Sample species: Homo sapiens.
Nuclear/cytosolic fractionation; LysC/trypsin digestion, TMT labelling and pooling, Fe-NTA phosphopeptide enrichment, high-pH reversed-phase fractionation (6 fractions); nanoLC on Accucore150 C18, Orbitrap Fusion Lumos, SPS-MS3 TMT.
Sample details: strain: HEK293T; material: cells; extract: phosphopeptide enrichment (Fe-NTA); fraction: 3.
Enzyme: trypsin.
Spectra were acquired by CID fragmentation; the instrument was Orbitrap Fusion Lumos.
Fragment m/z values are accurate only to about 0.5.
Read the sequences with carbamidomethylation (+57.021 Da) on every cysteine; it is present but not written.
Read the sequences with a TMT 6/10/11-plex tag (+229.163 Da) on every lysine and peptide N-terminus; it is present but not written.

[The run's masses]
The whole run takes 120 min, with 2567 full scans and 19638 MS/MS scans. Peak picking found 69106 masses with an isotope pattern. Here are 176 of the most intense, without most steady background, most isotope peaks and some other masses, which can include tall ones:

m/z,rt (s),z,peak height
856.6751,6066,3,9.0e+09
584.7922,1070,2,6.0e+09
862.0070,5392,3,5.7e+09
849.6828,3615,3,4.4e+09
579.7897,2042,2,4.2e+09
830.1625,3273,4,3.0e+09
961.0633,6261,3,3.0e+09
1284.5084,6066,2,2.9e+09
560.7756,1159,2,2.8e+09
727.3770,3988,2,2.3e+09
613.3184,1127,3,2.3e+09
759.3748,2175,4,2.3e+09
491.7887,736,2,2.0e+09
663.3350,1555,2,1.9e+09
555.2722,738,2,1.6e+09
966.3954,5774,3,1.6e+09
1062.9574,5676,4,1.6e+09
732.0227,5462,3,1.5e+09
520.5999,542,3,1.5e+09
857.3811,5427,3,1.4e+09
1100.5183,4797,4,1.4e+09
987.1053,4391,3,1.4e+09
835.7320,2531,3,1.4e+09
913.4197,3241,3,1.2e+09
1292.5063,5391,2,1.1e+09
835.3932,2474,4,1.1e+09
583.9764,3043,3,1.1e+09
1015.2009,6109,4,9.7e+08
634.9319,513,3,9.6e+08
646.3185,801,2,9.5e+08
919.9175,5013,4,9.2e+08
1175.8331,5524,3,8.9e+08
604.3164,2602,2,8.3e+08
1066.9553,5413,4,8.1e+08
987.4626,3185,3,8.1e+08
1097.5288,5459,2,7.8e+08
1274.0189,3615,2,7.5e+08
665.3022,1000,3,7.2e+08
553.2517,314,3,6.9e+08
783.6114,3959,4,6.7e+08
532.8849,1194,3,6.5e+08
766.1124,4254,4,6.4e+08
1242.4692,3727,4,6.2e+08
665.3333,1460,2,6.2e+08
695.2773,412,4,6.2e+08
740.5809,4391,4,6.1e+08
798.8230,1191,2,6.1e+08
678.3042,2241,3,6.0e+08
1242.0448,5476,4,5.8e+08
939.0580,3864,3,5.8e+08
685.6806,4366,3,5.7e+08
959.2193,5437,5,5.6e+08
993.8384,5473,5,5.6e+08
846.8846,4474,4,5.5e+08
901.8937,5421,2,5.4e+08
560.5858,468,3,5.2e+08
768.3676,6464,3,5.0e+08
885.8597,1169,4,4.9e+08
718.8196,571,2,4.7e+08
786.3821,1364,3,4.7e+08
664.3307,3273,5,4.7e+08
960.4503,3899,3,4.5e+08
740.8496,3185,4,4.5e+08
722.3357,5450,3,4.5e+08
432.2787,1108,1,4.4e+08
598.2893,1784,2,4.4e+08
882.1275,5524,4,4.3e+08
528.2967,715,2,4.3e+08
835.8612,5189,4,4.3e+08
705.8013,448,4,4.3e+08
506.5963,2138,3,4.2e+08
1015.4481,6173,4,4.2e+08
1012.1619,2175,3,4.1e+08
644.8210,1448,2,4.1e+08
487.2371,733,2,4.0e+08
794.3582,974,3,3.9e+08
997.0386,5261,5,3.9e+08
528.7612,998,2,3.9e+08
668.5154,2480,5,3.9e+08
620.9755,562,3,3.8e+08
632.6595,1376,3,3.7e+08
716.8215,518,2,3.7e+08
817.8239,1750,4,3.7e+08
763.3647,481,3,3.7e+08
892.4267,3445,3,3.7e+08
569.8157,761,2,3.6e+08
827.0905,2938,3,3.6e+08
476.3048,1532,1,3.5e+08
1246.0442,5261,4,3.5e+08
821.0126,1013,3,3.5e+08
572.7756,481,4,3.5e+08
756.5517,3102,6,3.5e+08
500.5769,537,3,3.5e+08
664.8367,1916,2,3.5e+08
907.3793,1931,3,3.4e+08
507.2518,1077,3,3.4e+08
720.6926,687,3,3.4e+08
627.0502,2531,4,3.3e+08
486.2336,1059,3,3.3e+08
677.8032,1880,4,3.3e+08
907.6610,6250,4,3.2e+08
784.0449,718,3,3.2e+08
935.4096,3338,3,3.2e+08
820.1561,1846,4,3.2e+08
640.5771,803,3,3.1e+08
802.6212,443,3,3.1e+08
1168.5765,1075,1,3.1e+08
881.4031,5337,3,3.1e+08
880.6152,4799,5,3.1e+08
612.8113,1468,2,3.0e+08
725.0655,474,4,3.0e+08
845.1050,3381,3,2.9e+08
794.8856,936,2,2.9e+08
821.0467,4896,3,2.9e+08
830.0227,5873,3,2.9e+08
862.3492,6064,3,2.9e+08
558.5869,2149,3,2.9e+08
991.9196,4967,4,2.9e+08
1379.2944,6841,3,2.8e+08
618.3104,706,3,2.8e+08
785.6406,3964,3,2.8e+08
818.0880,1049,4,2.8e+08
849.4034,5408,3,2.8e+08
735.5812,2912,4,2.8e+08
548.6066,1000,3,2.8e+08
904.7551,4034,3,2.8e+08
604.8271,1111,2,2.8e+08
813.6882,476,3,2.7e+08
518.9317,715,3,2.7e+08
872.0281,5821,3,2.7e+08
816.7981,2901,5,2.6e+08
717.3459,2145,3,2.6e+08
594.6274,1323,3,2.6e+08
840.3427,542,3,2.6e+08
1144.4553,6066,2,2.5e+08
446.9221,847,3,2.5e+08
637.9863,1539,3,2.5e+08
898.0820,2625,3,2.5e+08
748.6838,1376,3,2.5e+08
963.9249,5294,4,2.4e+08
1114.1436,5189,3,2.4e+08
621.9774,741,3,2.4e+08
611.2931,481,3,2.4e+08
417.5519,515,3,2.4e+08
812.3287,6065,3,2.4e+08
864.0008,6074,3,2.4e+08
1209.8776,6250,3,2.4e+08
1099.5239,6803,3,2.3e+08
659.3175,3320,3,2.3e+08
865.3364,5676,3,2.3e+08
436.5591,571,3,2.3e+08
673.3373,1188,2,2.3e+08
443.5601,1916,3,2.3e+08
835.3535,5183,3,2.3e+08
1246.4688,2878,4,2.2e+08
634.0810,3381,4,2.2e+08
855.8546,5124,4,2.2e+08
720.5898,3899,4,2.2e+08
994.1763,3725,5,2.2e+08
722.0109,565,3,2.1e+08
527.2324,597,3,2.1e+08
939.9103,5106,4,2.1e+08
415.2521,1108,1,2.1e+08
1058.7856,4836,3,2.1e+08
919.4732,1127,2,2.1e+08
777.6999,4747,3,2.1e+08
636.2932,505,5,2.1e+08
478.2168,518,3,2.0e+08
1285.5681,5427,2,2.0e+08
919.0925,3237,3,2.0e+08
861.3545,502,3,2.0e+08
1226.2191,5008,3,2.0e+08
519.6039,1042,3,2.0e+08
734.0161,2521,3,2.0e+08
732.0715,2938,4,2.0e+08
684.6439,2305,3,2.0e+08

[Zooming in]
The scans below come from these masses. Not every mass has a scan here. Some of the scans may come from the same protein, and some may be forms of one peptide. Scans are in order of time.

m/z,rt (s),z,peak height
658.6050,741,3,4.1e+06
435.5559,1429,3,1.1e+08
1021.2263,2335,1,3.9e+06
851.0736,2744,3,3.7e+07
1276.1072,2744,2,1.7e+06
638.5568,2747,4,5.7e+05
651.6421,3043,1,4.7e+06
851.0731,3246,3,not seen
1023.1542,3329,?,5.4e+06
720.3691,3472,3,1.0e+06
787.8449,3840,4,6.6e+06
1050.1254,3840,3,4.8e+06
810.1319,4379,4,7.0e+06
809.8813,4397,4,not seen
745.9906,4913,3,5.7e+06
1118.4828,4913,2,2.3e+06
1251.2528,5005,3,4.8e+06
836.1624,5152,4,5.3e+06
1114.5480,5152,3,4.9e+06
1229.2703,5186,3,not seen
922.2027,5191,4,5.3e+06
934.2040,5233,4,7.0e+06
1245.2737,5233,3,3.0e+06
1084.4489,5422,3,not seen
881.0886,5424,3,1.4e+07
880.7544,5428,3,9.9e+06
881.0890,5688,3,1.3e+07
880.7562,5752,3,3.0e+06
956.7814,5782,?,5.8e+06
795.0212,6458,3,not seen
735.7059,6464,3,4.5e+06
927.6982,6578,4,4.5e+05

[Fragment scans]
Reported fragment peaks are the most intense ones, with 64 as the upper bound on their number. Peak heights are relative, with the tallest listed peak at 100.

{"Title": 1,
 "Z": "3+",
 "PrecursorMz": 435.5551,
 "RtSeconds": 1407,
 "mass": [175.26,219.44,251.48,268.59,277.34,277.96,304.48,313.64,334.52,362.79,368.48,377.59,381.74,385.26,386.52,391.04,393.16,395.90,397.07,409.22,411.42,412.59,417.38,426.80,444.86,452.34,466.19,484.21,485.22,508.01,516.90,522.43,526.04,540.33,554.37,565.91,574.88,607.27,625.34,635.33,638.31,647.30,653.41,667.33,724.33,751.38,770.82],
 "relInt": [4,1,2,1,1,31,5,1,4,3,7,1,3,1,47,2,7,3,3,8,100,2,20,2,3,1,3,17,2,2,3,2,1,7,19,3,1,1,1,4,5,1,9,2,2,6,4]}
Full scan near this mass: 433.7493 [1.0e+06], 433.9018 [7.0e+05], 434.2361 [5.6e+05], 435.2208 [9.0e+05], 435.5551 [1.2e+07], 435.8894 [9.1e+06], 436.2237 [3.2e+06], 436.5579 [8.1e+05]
Ion assignments: 175.26: y1 | 277.96: y4++ | 362.79: y6++ | 395.90: b6-H3PO4++ | 411.42: y7++ | 417.38: y3 | 444.86: b6++ | 466.19: b2-H2O | 484.21: b2 | 485.22: b2 13C | 516.90: b8-H3PO4++ | 540.33: b4-H3PO4 | 554.37: y4 | 565.91: b8++ | 638.31: b4 | 653.41: b5-H3PO4 | 724.33: y6 | 751.38: b5
Candidate: SS(ph)PGIHLER
Chance of being right: 70%
Other possibilities: S(ph)SPGIHLER (prob. 30%)

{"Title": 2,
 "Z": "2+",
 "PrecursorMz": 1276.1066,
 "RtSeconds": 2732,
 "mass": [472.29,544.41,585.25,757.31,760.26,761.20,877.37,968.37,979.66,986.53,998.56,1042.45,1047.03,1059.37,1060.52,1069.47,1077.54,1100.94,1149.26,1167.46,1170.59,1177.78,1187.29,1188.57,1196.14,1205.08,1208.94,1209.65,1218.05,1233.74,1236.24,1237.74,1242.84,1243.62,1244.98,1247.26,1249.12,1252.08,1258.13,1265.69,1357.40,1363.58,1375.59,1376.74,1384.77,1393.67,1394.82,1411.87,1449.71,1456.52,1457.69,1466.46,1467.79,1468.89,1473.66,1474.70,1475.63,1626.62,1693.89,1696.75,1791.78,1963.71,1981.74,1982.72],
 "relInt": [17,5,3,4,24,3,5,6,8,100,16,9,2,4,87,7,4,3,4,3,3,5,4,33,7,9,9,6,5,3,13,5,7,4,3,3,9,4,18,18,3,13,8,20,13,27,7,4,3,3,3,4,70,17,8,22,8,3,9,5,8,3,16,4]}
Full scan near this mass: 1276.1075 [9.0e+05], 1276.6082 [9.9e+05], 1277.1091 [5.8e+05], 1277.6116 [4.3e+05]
Ion assignments: 472.29: b2 | 544.41: y5-H2O | 757.31: b5 | 760.26: y7 | 761.20: y7 13C | 968.37: y9-H2O | 986.53: y9 | 1042.45: b8-H2O | 1060.52: b8 | 1069.47: y10-H3PO4 | 1167.46: y10 | 1170.59: b9-H2O | 1188.57: b9 | 1265.69: y12-H3PO4 | 1363.58: y12 | 1384.77: b11 | 1393.67: y13-H3PO4 | 1394.82: y13-H3PO4 13C | 1467.79: b12-H3PO4 | 1468.89: b12-H3PO4 13C | 1473.66: y13-H2O | 1474.70: y13-NH3 | 1475.63: y13-NH3 13C | 1693.89: b14-H3PO4 | 1696.75: y16-H3PO4 | 1791.78: b14
Candidate: LEPSTSTDQPVT(ph)PEPTSQATR
Chance of being right: 90%

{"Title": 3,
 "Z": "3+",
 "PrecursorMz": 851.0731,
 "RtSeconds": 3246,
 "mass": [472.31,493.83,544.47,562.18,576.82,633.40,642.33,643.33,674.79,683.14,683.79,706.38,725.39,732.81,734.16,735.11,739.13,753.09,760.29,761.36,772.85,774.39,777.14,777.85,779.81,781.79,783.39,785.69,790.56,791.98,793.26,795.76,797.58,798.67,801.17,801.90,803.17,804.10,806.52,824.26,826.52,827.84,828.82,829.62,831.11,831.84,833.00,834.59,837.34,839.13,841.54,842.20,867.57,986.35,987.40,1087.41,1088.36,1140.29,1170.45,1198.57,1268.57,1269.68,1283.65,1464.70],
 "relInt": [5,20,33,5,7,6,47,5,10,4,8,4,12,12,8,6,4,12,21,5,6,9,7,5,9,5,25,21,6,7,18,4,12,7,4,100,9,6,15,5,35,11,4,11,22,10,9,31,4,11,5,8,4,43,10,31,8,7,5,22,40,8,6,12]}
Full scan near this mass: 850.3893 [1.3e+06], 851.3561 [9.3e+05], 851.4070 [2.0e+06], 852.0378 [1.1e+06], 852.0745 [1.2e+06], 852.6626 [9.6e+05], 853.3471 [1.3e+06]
Ion assignments: 472.31: b2 | 493.83: y9++ | 544.47: y10++ | 562.18: y5 | 633.40: y12-H2O++ | 642.33: y12++ | 683.14: b10++ | 706.38: y13++ | 732.81: b11++ | 734.16: b12-H3PO4++ | 760.29: y7 | 761.36: y7 13C | 774.39: b12-H2O++ | 783.39: b12++ | 826.52: b6-H3PO4 | 831.84: b13++ | 837.34: b5 | 986.35: y9 | 987.40: y9 13C | 1087.41: y10 | 1088.36: y10 13C | 1170.45: b9-H3PO4 | 1268.57: b9 | 1269.68: b9 13C | 1283.65: y12 | 1464.70: b11
Candidate: LEPS(ph)TSTDQPVTPEPTSQATR
Chance of being right: 45%
Other possibilities: LEPST(ph)STDQPVTPEPTSQATR (prob. 20%); LEPSTS(ph)TDQPVTPEPTSQATR (prob. 20%); LEPSTST(ph)DQPVTPEPTSQATR (prob. 10%)

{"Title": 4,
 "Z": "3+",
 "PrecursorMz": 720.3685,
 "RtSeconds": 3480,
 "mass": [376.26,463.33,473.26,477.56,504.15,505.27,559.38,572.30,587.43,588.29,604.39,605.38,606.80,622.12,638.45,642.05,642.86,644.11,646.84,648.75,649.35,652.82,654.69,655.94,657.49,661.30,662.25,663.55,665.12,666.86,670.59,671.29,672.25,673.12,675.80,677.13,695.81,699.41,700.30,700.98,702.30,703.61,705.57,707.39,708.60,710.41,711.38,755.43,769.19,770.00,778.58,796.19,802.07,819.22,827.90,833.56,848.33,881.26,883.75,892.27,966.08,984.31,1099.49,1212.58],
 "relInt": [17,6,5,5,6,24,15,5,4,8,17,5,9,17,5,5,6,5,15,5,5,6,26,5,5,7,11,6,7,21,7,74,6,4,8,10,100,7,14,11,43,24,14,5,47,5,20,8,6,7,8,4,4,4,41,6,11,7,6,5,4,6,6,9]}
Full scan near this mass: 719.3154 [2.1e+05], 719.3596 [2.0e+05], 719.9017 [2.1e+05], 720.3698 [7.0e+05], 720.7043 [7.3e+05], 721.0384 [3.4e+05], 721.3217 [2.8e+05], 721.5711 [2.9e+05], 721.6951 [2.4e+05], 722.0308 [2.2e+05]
Ion assignments: 376.26: y1 | 505.27: y2 | 588.29: y8++ | 604.39: y3 | 605.38: y3 13C | 606.80: b9++ | 705.57: b11-H2O++ | 778.58: b12++ | 827.90: b13++ | 833.56: y5 | 984.31: b7 | 1099.49: b8 | 1212.58: b9
Candidate: SQAS(ph)TTVDINTQVEK
Chance of being right: 50%
Other possibilities: SQAST(ph)TVDINTQVEK (prob. 15%); SQASTT(ph)VDINTQVEK (prob. 10%); S(ph)QASTTVDINTQVEK (prob. 10%)

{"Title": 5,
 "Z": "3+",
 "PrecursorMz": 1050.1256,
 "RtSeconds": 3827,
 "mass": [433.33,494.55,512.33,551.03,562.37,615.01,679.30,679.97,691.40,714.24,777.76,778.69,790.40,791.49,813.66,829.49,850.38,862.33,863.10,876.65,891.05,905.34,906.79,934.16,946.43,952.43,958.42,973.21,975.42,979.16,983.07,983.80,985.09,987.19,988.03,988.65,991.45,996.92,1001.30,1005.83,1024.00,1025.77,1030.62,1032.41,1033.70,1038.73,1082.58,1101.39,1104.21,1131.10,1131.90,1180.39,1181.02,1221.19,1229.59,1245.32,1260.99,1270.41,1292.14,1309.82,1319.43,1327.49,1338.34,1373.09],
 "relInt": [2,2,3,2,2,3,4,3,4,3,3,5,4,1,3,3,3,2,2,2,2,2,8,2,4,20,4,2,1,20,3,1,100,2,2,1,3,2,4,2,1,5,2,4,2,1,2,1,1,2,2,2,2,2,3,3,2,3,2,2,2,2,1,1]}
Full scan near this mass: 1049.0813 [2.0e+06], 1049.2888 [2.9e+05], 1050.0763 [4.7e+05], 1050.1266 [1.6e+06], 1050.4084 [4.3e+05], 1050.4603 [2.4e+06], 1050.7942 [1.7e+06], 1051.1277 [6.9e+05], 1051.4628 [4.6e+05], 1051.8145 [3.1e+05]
Ion assignments: 433.33: y2 | 512.33: b4 | 615.01: b11++ | 679.30: b12++ | 691.40: y4 | 777.76: b14-H3PO4++ | 790.40: y5 | 791.49: y5 13C | 813.66: b15-H3PO4++ | 850.38: b8 | 862.33: b15++ | 905.34: y6 | 983.07: b18-H3PO4++ | 1082.58: b10-H2O | 1131.10: b20-H3PO4++ | 1229.59: b21++ | 1245.32: b22-H3PO4++ | 1327.49: y10-H3PO4
Candidate: GPGAPGLAHLQES(ph)QAGS(ph)DT(ph)DVEEGK
Chance of being right: 95%

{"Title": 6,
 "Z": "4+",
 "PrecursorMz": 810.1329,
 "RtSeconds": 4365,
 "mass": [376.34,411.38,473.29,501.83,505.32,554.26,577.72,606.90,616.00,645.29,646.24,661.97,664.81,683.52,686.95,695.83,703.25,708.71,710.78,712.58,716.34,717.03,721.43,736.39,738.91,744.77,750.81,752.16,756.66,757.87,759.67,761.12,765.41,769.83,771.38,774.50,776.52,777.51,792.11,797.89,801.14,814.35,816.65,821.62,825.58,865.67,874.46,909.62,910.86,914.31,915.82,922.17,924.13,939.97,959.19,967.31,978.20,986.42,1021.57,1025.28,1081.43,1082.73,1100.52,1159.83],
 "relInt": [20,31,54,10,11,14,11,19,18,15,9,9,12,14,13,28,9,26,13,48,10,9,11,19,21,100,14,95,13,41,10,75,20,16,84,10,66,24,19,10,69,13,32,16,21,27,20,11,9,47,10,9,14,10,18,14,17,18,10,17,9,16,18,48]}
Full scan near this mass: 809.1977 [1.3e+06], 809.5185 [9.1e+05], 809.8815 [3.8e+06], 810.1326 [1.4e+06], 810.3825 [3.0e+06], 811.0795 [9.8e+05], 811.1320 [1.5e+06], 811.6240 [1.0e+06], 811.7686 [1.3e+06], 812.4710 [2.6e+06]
Ion assignments: 411.38: y7++ | 473.29: b2 | 554.26: y4 | 717.03: y10++ | 761.12: y12-H3PO4++ | 774.50: y11++ | 801.14: b13-H2O++ or y12-H2O++ | 814.35: b5 | 821.62: y7 | 825.58: y13-H3PO4++ | 874.46: y13++ | 924.13: y14++ | 986.42: b7 | 1025.28: y16++ | 1081.43: b16++ | 1082.73: y17++ | 1159.83: b18-H3PO4++
Candidate: DQPPFGDSDDSVEADKSS(ph)PGIHLER isolated at M+1
Chance of being right: 85%
Other possibilities: DQPPFGDSDDSVEADKS(ph)SPGIHLER isolated at M+1 (prob. 10%)

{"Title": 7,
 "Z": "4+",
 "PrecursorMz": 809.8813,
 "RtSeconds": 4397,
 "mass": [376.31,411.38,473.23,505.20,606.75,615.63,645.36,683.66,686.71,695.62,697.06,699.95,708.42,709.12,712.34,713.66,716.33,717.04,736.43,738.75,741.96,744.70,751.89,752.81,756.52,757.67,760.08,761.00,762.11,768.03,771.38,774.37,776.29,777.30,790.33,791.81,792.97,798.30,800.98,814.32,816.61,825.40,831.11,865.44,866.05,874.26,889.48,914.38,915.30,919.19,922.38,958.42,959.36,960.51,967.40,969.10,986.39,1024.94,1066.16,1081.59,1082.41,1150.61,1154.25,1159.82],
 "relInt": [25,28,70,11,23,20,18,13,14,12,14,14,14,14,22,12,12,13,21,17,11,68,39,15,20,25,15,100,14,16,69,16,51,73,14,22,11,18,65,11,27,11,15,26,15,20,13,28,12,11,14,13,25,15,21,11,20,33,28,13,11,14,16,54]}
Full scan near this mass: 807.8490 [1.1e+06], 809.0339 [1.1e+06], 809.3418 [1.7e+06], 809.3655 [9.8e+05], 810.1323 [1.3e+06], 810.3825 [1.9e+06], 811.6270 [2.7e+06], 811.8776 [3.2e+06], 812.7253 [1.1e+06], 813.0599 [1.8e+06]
Ion assignments: 411.38: y7++ | 473.23: b2 | 717.04: y10++ | 761.00: y12-H3PO4++ | 800.98: b13-H2O++ or y12-H2O++ | 814.32: b5 | 967.40: y15++ | 986.39: b7 | 1024.94: y16++ | 1081.59: b16++ | 1159.82: b18-H3PO4++
Candidate: DQPPFGDSDDSVEADKSS(ph)PGIHLER
Chance of being right: 90%
Other possibilities: DQPPFGDSDDSVEADKS(ph)SPGIHLER (prob. 10%)

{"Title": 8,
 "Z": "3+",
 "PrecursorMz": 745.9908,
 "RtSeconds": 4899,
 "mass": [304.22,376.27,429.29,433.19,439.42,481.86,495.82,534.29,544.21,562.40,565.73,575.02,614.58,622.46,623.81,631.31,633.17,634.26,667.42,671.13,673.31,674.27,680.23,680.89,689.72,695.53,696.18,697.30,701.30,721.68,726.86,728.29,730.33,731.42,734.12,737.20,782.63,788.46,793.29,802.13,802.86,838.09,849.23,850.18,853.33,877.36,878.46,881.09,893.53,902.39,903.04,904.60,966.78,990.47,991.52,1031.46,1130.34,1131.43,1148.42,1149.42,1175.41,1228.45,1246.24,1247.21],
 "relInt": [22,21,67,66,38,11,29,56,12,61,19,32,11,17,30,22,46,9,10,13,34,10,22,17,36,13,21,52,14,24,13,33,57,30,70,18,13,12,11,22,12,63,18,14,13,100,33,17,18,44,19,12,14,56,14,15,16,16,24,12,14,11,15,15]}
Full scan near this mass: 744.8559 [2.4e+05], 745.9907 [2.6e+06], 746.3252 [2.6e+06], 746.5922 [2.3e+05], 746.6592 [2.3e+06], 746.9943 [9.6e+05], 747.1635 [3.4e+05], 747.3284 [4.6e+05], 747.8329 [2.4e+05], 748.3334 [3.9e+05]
Ion assignments: 304.22: y2 | 429.29: b2 | 433.19: y3 | 544.21: y4-H2O or b8-H2O++ | 623.81: y10++ | 631.31: y11-H3PO4++ | 633.17: y5 | 634.26: y5 13C | 673.31: b4 | 674.27: b4 13C | 680.23: y11++ | 730.33: b5 | 731.42: b5 13C | 793.29: b12-H2O++ | 838.09: b13++ | 849.23: y7 | 853.33: b14-H3PO4++ | 877.36: b6 | 878.46: b6 13C | 893.53: b14-H2O++ | 902.39: b14++ | 904.60: y15++ | 966.78: b15++ | 990.47: b7 | 991.52: b7 13C | 1031.46: b16++ | 1246.24: y10 | 1247.21: y10 13C
Candidate: AQPFGFIDS(ph)DTDAEEER
Chance of being right: 85%
Other possibilities: AQPFGFIDSDT(ph)DAEEER (prob. 15%)

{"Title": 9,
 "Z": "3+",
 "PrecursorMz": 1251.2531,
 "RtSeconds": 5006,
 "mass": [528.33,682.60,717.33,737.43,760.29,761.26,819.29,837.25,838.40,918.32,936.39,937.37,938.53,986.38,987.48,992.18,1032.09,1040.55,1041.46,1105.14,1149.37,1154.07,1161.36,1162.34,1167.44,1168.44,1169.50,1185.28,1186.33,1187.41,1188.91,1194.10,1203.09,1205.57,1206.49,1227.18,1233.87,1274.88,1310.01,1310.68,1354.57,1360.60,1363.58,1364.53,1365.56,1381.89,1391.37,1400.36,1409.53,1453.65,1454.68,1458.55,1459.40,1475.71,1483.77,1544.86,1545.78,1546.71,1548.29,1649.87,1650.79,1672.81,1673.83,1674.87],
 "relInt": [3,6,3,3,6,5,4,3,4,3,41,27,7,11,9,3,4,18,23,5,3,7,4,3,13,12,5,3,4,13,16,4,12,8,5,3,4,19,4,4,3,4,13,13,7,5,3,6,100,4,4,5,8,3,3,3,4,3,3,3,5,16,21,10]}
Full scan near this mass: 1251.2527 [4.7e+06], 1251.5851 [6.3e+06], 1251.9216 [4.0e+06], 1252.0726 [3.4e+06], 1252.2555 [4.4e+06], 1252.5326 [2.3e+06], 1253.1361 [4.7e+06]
Ion assignments: 760.29: y7 | 819.29: b5-H2O | 837.25: b5 | 838.40: b6-H3PO4 | 918.32: b6-H2O | 936.39: b6 | 937.37: b6 13C | 986.38: y9 | 1040.55: y19++ | 1149.37: y10-H2O | 1167.44: y10 | 1205.57: b9 | 1206.49: b9 13C | 1363.58: y12 | 1364.53: y12 13C | 1409.53: y27-H3PO4++ | 1544.86: b12 | 1672.81: b13
Candidate: T(ph)PETVVPTAPELQPSTSTDQPVT(ph)PEPTSQATR
Chance of being right: 80%
Other possibilities: TPET(ph)VVPTAPELQPSTSTDQPVT(ph)PEPTSQATR (prob. 5%)

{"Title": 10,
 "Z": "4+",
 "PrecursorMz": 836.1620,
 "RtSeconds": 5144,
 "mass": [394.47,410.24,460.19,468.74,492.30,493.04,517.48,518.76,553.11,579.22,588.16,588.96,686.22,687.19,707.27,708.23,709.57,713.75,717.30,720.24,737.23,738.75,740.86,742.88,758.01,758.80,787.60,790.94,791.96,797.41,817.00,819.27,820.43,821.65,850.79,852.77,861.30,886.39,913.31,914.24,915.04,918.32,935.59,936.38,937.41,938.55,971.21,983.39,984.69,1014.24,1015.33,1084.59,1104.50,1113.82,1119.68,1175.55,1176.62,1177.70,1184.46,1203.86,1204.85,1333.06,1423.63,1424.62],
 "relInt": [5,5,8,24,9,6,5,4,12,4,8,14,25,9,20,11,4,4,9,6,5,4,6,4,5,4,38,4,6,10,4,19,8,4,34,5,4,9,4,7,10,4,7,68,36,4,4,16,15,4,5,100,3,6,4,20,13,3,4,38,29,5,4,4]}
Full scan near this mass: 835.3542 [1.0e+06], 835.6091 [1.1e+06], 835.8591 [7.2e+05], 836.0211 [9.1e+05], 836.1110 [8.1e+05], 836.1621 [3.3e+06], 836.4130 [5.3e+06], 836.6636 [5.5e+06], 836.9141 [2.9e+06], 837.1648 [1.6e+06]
Ion assignments: 410.24: b2-H3PO4 | 460.19: y4 | 468.74: b6++ or b7-H3PO4++ | 492.30: y9++ | 686.22: y6 | 687.19: y6 13C | 720.24: b4-H2O | 819.27: b5-H2O | 820.43: b5-H2O 13C | 850.79: y16++ | 886.39: y8 | 918.32: b6-H2O | 935.59: b7-H3PO4 | 936.38: b6 | 937.41: b6 13C | 983.39: y9 | 1015.33: b7-H2O | 1104.50: b8 | 1119.68: y21++ | 1175.55: b9 | 1176.62: b9 13C | 1203.86: y23++
Candidate: T(ph)PETVVPAAPELQPSTSTDQPVTPEPTSR
Chance of being right: 95%

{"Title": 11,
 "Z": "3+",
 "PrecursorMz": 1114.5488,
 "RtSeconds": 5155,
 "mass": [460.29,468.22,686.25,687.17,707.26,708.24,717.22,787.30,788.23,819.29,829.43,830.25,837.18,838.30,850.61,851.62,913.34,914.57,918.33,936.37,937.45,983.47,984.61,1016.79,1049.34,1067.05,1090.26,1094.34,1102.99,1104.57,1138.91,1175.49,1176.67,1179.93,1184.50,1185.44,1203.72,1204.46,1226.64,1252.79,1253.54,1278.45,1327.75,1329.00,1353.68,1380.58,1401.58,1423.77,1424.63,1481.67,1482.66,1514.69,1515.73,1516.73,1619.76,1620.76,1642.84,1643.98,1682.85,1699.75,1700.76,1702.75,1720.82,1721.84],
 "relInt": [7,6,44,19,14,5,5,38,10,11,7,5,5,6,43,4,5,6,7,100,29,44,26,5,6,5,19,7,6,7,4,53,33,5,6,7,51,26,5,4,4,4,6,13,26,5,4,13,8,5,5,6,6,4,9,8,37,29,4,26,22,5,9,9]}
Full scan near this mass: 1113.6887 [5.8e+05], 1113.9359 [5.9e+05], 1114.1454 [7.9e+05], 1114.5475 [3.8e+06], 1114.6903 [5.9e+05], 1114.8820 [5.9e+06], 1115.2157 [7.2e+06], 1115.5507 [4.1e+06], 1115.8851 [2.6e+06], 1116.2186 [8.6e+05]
The same neutral mass as scan 10, in a different charge state and at about the same time. Shared peaks include that scan's b6, b8, b9, y4, y6, y9, y16++ and y23++.
Ion assignments: 460.29: y4 | 686.25: y6 | 687.17: y6 13C | 787.30: y7 | 788.23: y7 13C | 819.29: b5-H2O | 837.18: b5 | 850.61: y16++ | 918.33: b6-H2O | 936.37: b6 | 937.45: b6 13C | 983.47: y9 | 984.61: y9 13C | 1067.05: b19-H3PO4++ | 1104.57: b8 | 1175.49: b9 | 1176.67: b9 13C | 1203.72: y23++ | 1226.64: y11 | 1253.54: y24++ | 1329.00: b23++ | 1353.68: y26++ | 1401.58: b11 | 1514.69: b12 | 1642.84: b13 | 1643.98: b13 13C | 1699.75: y16 | 1700.76: y16 13C
Candidate: T(ph)PETVVPAAPELQPSTSTDQPVTPEPTSR
Chance of being right: 80%
Other possibilities: TPET(ph)VVPAAPELQPSTSTDQPVTPEPTSR (prob. 20%)

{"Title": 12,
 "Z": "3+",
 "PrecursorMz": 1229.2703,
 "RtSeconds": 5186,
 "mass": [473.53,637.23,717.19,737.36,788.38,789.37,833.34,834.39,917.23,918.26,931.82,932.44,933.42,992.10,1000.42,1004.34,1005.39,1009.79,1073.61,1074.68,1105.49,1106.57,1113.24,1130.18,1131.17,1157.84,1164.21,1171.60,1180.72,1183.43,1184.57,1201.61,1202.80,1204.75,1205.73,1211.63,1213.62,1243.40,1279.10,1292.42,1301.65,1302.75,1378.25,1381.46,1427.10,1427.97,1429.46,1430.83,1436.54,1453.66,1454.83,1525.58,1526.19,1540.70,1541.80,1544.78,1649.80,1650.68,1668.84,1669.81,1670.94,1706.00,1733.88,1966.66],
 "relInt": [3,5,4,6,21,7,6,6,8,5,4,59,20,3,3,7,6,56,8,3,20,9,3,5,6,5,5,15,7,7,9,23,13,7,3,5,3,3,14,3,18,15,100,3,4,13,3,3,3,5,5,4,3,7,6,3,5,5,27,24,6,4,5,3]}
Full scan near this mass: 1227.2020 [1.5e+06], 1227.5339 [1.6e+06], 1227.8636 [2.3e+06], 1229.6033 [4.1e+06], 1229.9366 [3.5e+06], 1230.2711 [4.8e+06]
Ion assignments: 637.23: b3 | 788.38: y7 | 789.37: y7 13C | 833.34: b5 | 917.23: y17++ | 932.44: b6 | 933.42: b6 13C | 1000.42: y19-H2O++ | 1004.34: y9 | 1009.79: y19++ | 1073.61: y20++ | 1105.49: y10 | 1106.57: y10 13C | 1130.18: y21++ | 1201.61: b9 | 1202.80: b9 13C | 1279.10: y24++ | 1301.65: y12 | 1302.75: y12 13C | 1427.10: y27++ | 1540.70: b12 | 1541.80: b12 13C | 1544.78: y14 | 1668.84: b13 | 1669.81: b13 13C | 1706.00: b30++
Candidate: T(ph)PEPVVPTAPELQPSTSTDQPVTSEPTSQVTR
Chance of being right: 99%

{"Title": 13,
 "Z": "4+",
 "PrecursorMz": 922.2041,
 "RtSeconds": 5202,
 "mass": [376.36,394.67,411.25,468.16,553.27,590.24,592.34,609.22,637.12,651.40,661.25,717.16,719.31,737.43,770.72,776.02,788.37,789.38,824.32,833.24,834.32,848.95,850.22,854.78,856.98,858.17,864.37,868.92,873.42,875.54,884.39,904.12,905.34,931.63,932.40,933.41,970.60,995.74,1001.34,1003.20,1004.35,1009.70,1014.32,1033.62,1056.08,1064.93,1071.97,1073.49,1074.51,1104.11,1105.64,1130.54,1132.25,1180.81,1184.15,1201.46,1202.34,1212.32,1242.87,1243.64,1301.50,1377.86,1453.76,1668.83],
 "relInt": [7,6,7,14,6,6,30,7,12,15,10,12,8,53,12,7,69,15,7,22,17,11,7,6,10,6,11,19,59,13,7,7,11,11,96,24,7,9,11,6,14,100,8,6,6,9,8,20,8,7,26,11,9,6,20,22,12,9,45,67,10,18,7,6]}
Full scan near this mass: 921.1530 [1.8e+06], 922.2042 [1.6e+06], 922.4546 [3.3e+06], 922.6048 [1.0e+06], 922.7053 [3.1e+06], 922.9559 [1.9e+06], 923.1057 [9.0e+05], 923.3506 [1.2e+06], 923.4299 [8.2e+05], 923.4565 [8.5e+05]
The same neutral mass as scan 12, in a different charge state and at about the same time. The peaks in common include that scan's b6, b9, b13, y7, y9, y12, y19++ and y20++.
Ion assignments: 394.67: y7++ | 411.25: b1 | 553.27: y10++ | 590.24: y5 | 609.22: a3 | 637.12: b3 | 651.40: y12++ | 788.37: y7 | 789.38: y7 13C | 833.24: b5 | 932.40: b6 | 933.41: b6 13C | 1004.35: y9 | 1009.70: y19++ | 1064.93: y20-NH3++ or y20-H2O++ | 1073.49: y20++ | 1130.54: b8 | 1184.15: b20-H2O++ | 1201.46: b9 | 1202.34: b9 13C | 1242.87: y23++ | 1301.50: y12 | 1377.86: y26++ | 1668.83: b13
Candidate: T(ph)PEPVVPTAPELQPSTSTDQPVTSEPTSQVTR
Chance of being right: 90%

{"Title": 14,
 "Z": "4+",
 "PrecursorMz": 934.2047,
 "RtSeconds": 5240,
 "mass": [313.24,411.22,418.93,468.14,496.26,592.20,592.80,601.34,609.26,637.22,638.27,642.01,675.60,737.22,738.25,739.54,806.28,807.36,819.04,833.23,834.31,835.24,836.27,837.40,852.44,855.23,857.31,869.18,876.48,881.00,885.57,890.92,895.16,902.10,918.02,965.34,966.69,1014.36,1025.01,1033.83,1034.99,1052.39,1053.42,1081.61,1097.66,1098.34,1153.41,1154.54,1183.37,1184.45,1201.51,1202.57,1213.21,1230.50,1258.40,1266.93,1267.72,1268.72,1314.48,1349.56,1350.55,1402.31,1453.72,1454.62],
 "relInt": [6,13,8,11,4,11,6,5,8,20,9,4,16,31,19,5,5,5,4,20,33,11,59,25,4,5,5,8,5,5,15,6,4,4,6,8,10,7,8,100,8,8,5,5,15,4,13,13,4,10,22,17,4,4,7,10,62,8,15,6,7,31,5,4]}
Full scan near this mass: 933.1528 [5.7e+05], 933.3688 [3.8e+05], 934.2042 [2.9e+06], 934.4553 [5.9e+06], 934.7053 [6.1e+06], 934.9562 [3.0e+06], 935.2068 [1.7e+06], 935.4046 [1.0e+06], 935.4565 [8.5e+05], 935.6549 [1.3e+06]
Ion assignments: 411.22: b1 | 609.26: a3 | 637.22: b3 | 638.27: y5 | 833.23: b5 | 834.31: b6-H3PO4 | 835.24: b6-H3PO4 13C | 836.27: y7 | 837.40: y7 13C | 890.92: y16++ | 965.34: y8 | 1033.83: y19++ | 1052.39: y9 | 1053.42: y9 13C | 1097.66: y20++ | 1153.41: y10 | 1201.51: b9 | 1202.57: b9 13C | 1266.93: y23++ | 1349.56: y12
Candidate: T(ph)PEPVVPTAPELQPSTSTDQPVTSEPTYQATR
Chance of being right: 99%

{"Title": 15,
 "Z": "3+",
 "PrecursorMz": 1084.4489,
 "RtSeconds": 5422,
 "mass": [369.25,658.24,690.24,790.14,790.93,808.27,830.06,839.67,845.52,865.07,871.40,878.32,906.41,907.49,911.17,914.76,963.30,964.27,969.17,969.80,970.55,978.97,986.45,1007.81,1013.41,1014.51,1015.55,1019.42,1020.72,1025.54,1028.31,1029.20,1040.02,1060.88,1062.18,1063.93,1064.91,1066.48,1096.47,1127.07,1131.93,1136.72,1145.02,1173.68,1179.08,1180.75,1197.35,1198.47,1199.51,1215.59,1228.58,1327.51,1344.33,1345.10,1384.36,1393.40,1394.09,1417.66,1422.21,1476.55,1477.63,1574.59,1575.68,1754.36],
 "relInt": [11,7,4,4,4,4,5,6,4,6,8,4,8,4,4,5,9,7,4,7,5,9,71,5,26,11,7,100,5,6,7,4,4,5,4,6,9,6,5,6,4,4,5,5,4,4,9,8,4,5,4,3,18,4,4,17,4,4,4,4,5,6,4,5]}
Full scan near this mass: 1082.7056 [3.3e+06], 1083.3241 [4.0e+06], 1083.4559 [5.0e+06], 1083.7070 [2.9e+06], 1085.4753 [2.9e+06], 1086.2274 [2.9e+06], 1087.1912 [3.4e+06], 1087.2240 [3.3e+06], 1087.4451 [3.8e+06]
Ion assignments: 369.25: y3 | 690.24: b4 | 839.67: y14++ | 906.41: y7 | 907.49: y7 13C | 914.76: b14-H3PO4++ | 963.30: y8 or b14++ | 978.97: b15-H3PO4++ | 986.45: b6 | 1019.42: y17++ | 1145.02: b17++ | 1197.35: y10 or b8-H2O | 1215.59: b8 | 1228.58: y11-H3PO4 | 1393.40: b22-H3PO4++ | 1476.55: b11-H3PO4 | 1477.63: b11-H3PO4 13C | 1574.59: b11 | 1575.68: b11 13C
Candidate: ESEDS(ph)ETQPFDTHLEAYGPCLS(ph)PPR
Chance of being right: 65%
Other possibilities: ESEDSET(ph)QPFDTHLEAYGPCLS(ph)PPR (prob. 25%); ES(ph)EDSETQPFDTHLEAYGPCLS(ph)PPR (prob. 10%)

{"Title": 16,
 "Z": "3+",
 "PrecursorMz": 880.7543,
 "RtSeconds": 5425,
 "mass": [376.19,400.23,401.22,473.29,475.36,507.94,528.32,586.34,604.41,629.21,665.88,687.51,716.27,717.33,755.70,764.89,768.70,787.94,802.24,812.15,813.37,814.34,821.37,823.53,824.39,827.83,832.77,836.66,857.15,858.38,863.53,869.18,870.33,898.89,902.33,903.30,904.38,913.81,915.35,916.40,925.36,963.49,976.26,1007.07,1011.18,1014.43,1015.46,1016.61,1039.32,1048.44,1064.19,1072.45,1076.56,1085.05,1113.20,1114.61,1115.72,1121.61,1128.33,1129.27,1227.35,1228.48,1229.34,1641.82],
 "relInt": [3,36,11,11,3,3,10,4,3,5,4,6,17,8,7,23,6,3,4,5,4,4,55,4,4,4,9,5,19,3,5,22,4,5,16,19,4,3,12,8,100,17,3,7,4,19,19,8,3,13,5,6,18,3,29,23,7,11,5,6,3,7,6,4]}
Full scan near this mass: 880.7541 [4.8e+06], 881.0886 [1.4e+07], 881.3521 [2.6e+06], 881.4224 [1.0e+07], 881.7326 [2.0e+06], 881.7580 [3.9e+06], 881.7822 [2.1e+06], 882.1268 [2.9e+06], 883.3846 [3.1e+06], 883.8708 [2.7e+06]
Ion assignments: 400.23: y3 | 401.22: y3 13C | 473.29: b2 | 528.32: y4 | 586.34: b3 | 629.21: y5 | 716.27: y6 | 717.33: y6 13C | 802.24: b5 | 821.37: b13-H3PO4++ | 863.53: y15++ | 902.33: y8 | 913.81: b15-H3PO4++ | 915.35: b6 | 916.40: b6 13C | 1014.43: b7 | 1048.44: b17-H2O++ or b17-NH3++ | 1228.48: b9 | 1229.34: b9 13C
Candidate: ENLTDLVVDTDT(ph)LGESTQPQR
Chance of being right: 55%
Other possibilities: ENLTDLVVDT(ph)DTLGESTQPQR (prob. 45%)

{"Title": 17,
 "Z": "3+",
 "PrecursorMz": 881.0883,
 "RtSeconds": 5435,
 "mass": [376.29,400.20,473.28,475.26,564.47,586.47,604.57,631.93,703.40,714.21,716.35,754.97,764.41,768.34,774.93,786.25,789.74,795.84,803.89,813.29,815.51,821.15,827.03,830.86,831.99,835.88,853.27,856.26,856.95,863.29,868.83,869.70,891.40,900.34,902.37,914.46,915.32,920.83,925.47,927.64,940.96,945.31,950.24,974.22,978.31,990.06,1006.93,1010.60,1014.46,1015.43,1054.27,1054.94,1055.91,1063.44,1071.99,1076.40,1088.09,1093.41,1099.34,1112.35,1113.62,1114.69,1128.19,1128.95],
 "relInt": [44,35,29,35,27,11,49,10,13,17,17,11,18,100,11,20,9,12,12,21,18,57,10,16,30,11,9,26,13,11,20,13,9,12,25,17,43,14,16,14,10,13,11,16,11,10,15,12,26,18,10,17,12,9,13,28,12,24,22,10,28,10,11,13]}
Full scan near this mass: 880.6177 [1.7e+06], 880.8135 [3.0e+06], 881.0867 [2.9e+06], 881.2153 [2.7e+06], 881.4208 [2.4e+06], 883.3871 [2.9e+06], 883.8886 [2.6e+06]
Ion assignments: 400.20: y3 | 473.28: b2 | 716.35: y6 | 764.41: y13++ or b12-H3PO4++ | 813.29: b12++ | 821.15: b13-H3PO4++ | 863.29: y15++ | 902.37: y8 | 915.32: b6 | 1014.46: b7 | 1015.43: y9 | 1071.99: b18-H3PO4++ | 1113.62: b8 | 1114.69: b8 13C
Candidate: ENLTDLVVDT(ph)DTLGESTQPQR isolated at M+1
Chance of being right: 60%
Other possibilities: ENLTDLVVDTDT(ph)LGESTQPQR isolated at M+1 (prob. 20%)

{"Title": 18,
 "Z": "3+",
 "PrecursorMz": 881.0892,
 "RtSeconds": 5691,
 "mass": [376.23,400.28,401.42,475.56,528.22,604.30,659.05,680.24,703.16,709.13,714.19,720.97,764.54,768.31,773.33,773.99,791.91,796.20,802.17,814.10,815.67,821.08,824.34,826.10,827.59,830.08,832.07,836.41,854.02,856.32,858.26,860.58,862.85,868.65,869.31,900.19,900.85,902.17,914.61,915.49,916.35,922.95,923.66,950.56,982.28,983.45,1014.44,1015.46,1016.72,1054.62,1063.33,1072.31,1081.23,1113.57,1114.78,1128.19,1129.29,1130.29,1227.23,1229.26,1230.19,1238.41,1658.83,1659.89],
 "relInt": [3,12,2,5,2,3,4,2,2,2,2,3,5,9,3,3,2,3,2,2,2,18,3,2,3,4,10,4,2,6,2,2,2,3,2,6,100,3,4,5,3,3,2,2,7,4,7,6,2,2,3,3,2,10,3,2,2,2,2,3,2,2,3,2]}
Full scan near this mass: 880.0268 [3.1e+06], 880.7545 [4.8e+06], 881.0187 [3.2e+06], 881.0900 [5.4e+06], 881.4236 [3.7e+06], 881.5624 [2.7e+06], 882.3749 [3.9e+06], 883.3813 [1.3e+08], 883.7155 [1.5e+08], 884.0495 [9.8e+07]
Ion assignments: 400.28: y3 | 401.42: y3 13C | 528.22: y4 | 773.33: b12++ | 796.20: y6 | 802.17: b5 | 821.08: b13-H2O++ | 830.08: b13++ | 915.49: b6 | 916.35: b6 13C | 922.95: b15++ | 982.28: y8 | 983.45: y8 13C | 1014.44: b7 | 1015.46: b7 13C | 1113.57: b8 | 1658.83: b13 | 1659.89: b13 13C
Candidate: ENLTDLVVDTDTLGES(ph)TQPQR isolated at M+1
Chance of being right: 50%
Other possibilities: ENLTDLVVDTDTLGEST(ph)QPQR isolated at M+1 (prob. 40%)

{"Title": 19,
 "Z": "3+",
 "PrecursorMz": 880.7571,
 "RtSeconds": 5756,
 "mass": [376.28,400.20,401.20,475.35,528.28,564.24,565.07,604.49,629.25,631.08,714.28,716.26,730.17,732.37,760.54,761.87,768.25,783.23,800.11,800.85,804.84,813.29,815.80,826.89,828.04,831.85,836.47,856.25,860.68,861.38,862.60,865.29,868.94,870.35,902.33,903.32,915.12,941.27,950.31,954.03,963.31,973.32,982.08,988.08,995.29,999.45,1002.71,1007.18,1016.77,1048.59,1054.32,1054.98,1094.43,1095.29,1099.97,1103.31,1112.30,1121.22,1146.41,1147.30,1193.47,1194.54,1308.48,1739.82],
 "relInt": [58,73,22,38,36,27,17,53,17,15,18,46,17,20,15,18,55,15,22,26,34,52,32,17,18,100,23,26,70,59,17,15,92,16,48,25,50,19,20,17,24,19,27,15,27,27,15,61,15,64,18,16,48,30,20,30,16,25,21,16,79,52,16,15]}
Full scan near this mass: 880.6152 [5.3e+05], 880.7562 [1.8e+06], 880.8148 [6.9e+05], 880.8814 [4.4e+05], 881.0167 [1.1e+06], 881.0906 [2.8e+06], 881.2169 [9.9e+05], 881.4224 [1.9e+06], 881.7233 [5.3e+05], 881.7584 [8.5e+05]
Ion assignments: 400.20: y3 | 401.20: y3 13C | 528.28: y4 | 629.25: y5 | 714.28: b11-H3PO4++ | 716.26: y6 | 813.29: b12++ | 865.29: b5-NH3 | 870.35: b13++ | 902.33: y8 | 903.32: y8 13C | 954.03: b15-H2O++ | 963.31: b15++ | 995.29: b6 | 1094.43: b7 | 1095.29: b7 13C | 1121.22: b18++ | 1193.47: b8 | 1194.54: b8 13C | 1308.48: b9
Candidate: ENLT(ph)DLVVDTDTLGESTQPQR
Chance of being right: 90%

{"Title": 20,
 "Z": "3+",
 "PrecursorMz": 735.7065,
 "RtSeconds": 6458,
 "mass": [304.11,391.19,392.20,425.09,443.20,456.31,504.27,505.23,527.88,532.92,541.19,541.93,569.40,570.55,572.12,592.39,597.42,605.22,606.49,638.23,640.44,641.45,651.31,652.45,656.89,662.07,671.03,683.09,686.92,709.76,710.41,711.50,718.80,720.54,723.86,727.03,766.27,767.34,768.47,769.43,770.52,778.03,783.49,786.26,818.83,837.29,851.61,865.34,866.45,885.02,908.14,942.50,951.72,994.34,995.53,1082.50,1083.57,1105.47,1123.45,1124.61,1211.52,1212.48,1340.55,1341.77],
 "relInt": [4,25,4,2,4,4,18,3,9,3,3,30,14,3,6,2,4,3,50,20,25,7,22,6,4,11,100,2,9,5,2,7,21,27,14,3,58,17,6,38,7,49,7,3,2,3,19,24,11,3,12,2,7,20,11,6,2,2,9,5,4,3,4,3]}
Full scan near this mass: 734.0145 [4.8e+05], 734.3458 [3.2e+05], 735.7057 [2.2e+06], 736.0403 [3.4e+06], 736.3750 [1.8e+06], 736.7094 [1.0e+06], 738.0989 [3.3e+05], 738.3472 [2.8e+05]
Ion assignments: 304.11: y2 | 391.19: y3 | 392.20: y3 13C | 456.31: b2 | 504.27: y4 | 505.23: y4 13C | 532.92: b8-H2O++ | 541.93: b8++ | 569.40: b3 | 570.55: b3 13C | 597.42: b9-H2O++ | 606.49: b9++ | 640.44: b4 | 641.45: b4 13C | 651.31: y5 | 652.45: y5 13C | 662.07: b10-H2O++ | 671.03: b10++ | 709.76: y12-H2O++ | 711.50: b11-H2O++ | 718.80: y12++ | 720.54: b11++ | 766.27: y6 | 767.34: y6 13C | 769.43: b5 | 770.52: b5 13C | 778.03: b12++ | 783.49: y13++ | 818.83: y14++ | 851.61: b13++ | 865.34: y7 | 908.14: b14++ | 942.50: b15-H2O++ | 994.34: y8 | 995.53: y8 13C | 1082.50: b8 | 1083.57: b8 13C | 1105.47: y9-H2O | 1123.45: y9 | 1124.61: y9 13C | 1211.52: b9 | 1212.48: b9 13C | 1340.55: b10
Candidate: LLLAEDS(-h2o)EEEVDFLSER
Chance of being right: 60%
Other possibilities: LLLAED(-h2o)SEEEVDFLSER (prob. 25%); LLLAEDSE(-h2o)EEVDFLSER (prob. 5%)

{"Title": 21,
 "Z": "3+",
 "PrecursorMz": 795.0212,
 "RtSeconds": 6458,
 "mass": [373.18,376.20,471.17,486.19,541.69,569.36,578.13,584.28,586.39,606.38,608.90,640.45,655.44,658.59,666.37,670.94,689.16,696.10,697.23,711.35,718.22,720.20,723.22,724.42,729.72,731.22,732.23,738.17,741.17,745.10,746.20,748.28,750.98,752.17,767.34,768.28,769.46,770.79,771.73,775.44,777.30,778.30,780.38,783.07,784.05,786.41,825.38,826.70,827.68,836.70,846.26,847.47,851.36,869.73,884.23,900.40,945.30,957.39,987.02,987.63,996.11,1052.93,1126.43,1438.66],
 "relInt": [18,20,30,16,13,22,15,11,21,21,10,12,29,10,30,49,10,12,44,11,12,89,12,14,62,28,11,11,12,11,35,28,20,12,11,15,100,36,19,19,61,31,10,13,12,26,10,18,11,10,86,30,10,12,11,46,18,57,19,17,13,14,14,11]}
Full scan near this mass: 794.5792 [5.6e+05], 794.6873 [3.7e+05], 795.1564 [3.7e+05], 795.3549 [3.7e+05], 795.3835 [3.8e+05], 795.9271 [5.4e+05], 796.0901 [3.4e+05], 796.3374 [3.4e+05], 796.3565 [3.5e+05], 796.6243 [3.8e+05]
Ion assignments: 373.18: y3-H3PO4 | 471.17: y3 | 486.19: y4-H3PO4 | 541.69: b8-H3PO4++ | 569.36: b3 | 584.28: y4 | 606.38: b9-H3PO4++ | 640.45: b4 | 655.44: b9++ | 670.94: b10-H3PO4++ | 720.20: b10++ or b11-H3PO4++ | 731.22: y5 | 732.23: y5 13C | 748.28: y6-H3PO4 | 769.46: b5 or b11++ | 846.26: y6 | 851.36: b13-H3PO4++ | 900.40: b13++ | 945.30: y7 | 957.39: b14++ | 1438.66: b10
Candidate: LLLAEDS(ph)EEEVDFLS(ph)ER
Chance of being right: 99%

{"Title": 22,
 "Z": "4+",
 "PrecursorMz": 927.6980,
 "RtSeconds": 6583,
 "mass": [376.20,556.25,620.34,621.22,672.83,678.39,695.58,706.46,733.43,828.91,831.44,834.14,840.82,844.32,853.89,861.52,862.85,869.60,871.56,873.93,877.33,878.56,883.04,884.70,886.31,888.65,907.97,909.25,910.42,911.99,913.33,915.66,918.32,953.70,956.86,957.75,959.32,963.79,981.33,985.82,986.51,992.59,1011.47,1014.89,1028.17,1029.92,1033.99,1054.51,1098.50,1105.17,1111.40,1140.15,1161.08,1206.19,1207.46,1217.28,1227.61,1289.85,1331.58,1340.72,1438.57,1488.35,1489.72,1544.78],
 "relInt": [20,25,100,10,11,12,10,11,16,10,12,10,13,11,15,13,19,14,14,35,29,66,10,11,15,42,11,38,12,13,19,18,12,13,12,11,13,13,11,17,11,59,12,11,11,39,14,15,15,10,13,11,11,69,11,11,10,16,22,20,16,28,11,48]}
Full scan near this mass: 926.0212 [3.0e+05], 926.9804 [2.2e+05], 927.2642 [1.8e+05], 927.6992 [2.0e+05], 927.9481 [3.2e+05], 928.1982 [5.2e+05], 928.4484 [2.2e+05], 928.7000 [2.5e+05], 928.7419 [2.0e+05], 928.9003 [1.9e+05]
Ion assignments: 376.20: y1 | 620.34: y3 | 621.22: y3 13C | 733.43: y4 | 877.33: b6 | 913.33: y14++ | 1011.47: y7-NH3 | 1161.08: y18++ | 1206.19: b18++ | 1331.58: b21-H2O++ | 1340.72: b21++ | 1438.57: b23++ | 1488.35: b24++ | 1489.72: y23++ | 1544.78: b25++
Candidate: AQPFGFIDS(ph)DT(ph)DAEEERIPATPVVIPM(ox)K
Chance of being right: 55%
Other possibilities: AQPFGFIDS(ph)DTDAEEERIPAT(ph)PVVIPM(ox)K (prob. 30%)

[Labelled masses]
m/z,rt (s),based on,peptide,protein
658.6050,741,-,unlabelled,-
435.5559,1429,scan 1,SS(ph)PGIHLER (site uncertain),MDC1
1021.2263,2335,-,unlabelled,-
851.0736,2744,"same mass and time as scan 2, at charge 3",LEPSTSTDQPVT(ph)PEPTSQATR,MDC1
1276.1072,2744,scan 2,LEPSTSTDQPVT(ph)PEPTSQATR,MDC1
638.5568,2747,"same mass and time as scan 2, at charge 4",LEPSTSTDQPVT(ph)PEPTSQATR,MDC1
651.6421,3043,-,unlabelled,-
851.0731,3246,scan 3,LEPS(ph)TSTDQPVTPEPTSQATR (site uncertain),MDC1
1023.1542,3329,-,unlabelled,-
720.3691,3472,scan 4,SQAS(ph)TTVDINTQVEK (site uncertain),MDC1
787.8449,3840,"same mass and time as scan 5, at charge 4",GPGAPGLAHLQES(ph)QAGS(ph)DT(ph)DVEEGK,MDC1
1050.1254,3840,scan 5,GPGAPGLAHLQES(ph)QAGS(ph)DT(ph)DVEEGK,MDC1
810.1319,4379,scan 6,DQPPFGDSDDSVEADKSS(ph)PGIHLER isolated at M+1 (site uncertain),MDC1
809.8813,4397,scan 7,DQPPFGDSDDSVEADKSS(ph)PGIHLER (site uncertain),MDC1
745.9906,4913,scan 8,AQPFGFIDS(ph)DTDAEEER (site uncertain),MDC1
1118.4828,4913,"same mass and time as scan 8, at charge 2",AQPFGFIDS(ph)DTDAEEER (site uncertain),MDC1
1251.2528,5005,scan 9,T(ph)PETVVPTAPELQPSTSTDQPVT(ph)PEPTSQATR (site uncertain),MDC1
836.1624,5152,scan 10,T(ph)PETVVPAAPELQPSTSTDQPVTPEPTSR,MDC1
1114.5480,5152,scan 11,T(ph)PETVVPAAPELQPSTSTDQPVTPEPTSR (site uncertain),MDC1
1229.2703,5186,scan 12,T(ph)PEPVVPTAPELQPSTSTDQPVTSEPTSQVTR,MDC1
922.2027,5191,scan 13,T(ph)PEPVVPTAPELQPSTSTDQPVTSEPTSQVTR,MDC1
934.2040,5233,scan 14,T(ph)PEPVVPTAPELQPSTSTDQPVTSEPTYQATR,MDC1
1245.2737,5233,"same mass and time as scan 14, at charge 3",T(ph)PEPVVPTAPELQPSTSTDQPVTSEPTYQATR,MDC1
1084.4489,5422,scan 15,ESEDS(ph)ETQPFDTHLEAYGPCLS(ph)PPR (site uncertain),MDC1
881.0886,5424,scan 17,ENLTDLVVDT(ph)DTLGESTQPQR isolated at M+1 (uncertain),"MDC1, if the peptide is right"
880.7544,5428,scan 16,ENLTDLVVDTDT(ph)LGESTQPQR (site uncertain),MDC1
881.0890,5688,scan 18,ENLTDLVVDTDTLGES(ph)TQPQR isolated at M+1 (site uncertain),MDC1
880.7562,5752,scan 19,ENLT(ph)DLVVDTDTLGESTQPQR,MDC1
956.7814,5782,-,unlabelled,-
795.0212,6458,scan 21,LLLAEDS(ph)EEEVDFLS(ph)ER,MDC1
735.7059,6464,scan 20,LLLAEDS(-h2o)EEEVDFLSER (site uncertain),MDC1
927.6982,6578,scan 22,AQPFGFIDS(ph)DT(ph)DAEEERIPATPVVIPM(ox)K (site uncertain),MDC1

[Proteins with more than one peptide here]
- Scans 1, 2, 3, 4, 5, 6, 7, 8, 9, 10, 11, 12, 13, 14, 15, 16, 18, 19, 20, 21 and 22: 14 peptides of Mediator of DNA damage checkpoint protein 1 (MDC1, Q14676). These scans cover residues 162-178, 321-348, 360-384, 488-527, 643-663, 759-783, 1157-1188, 1239-1270, 1414-1434, 1444-1475 and 1526-1554 of its 2089 residues. Scan 17 may belong here too.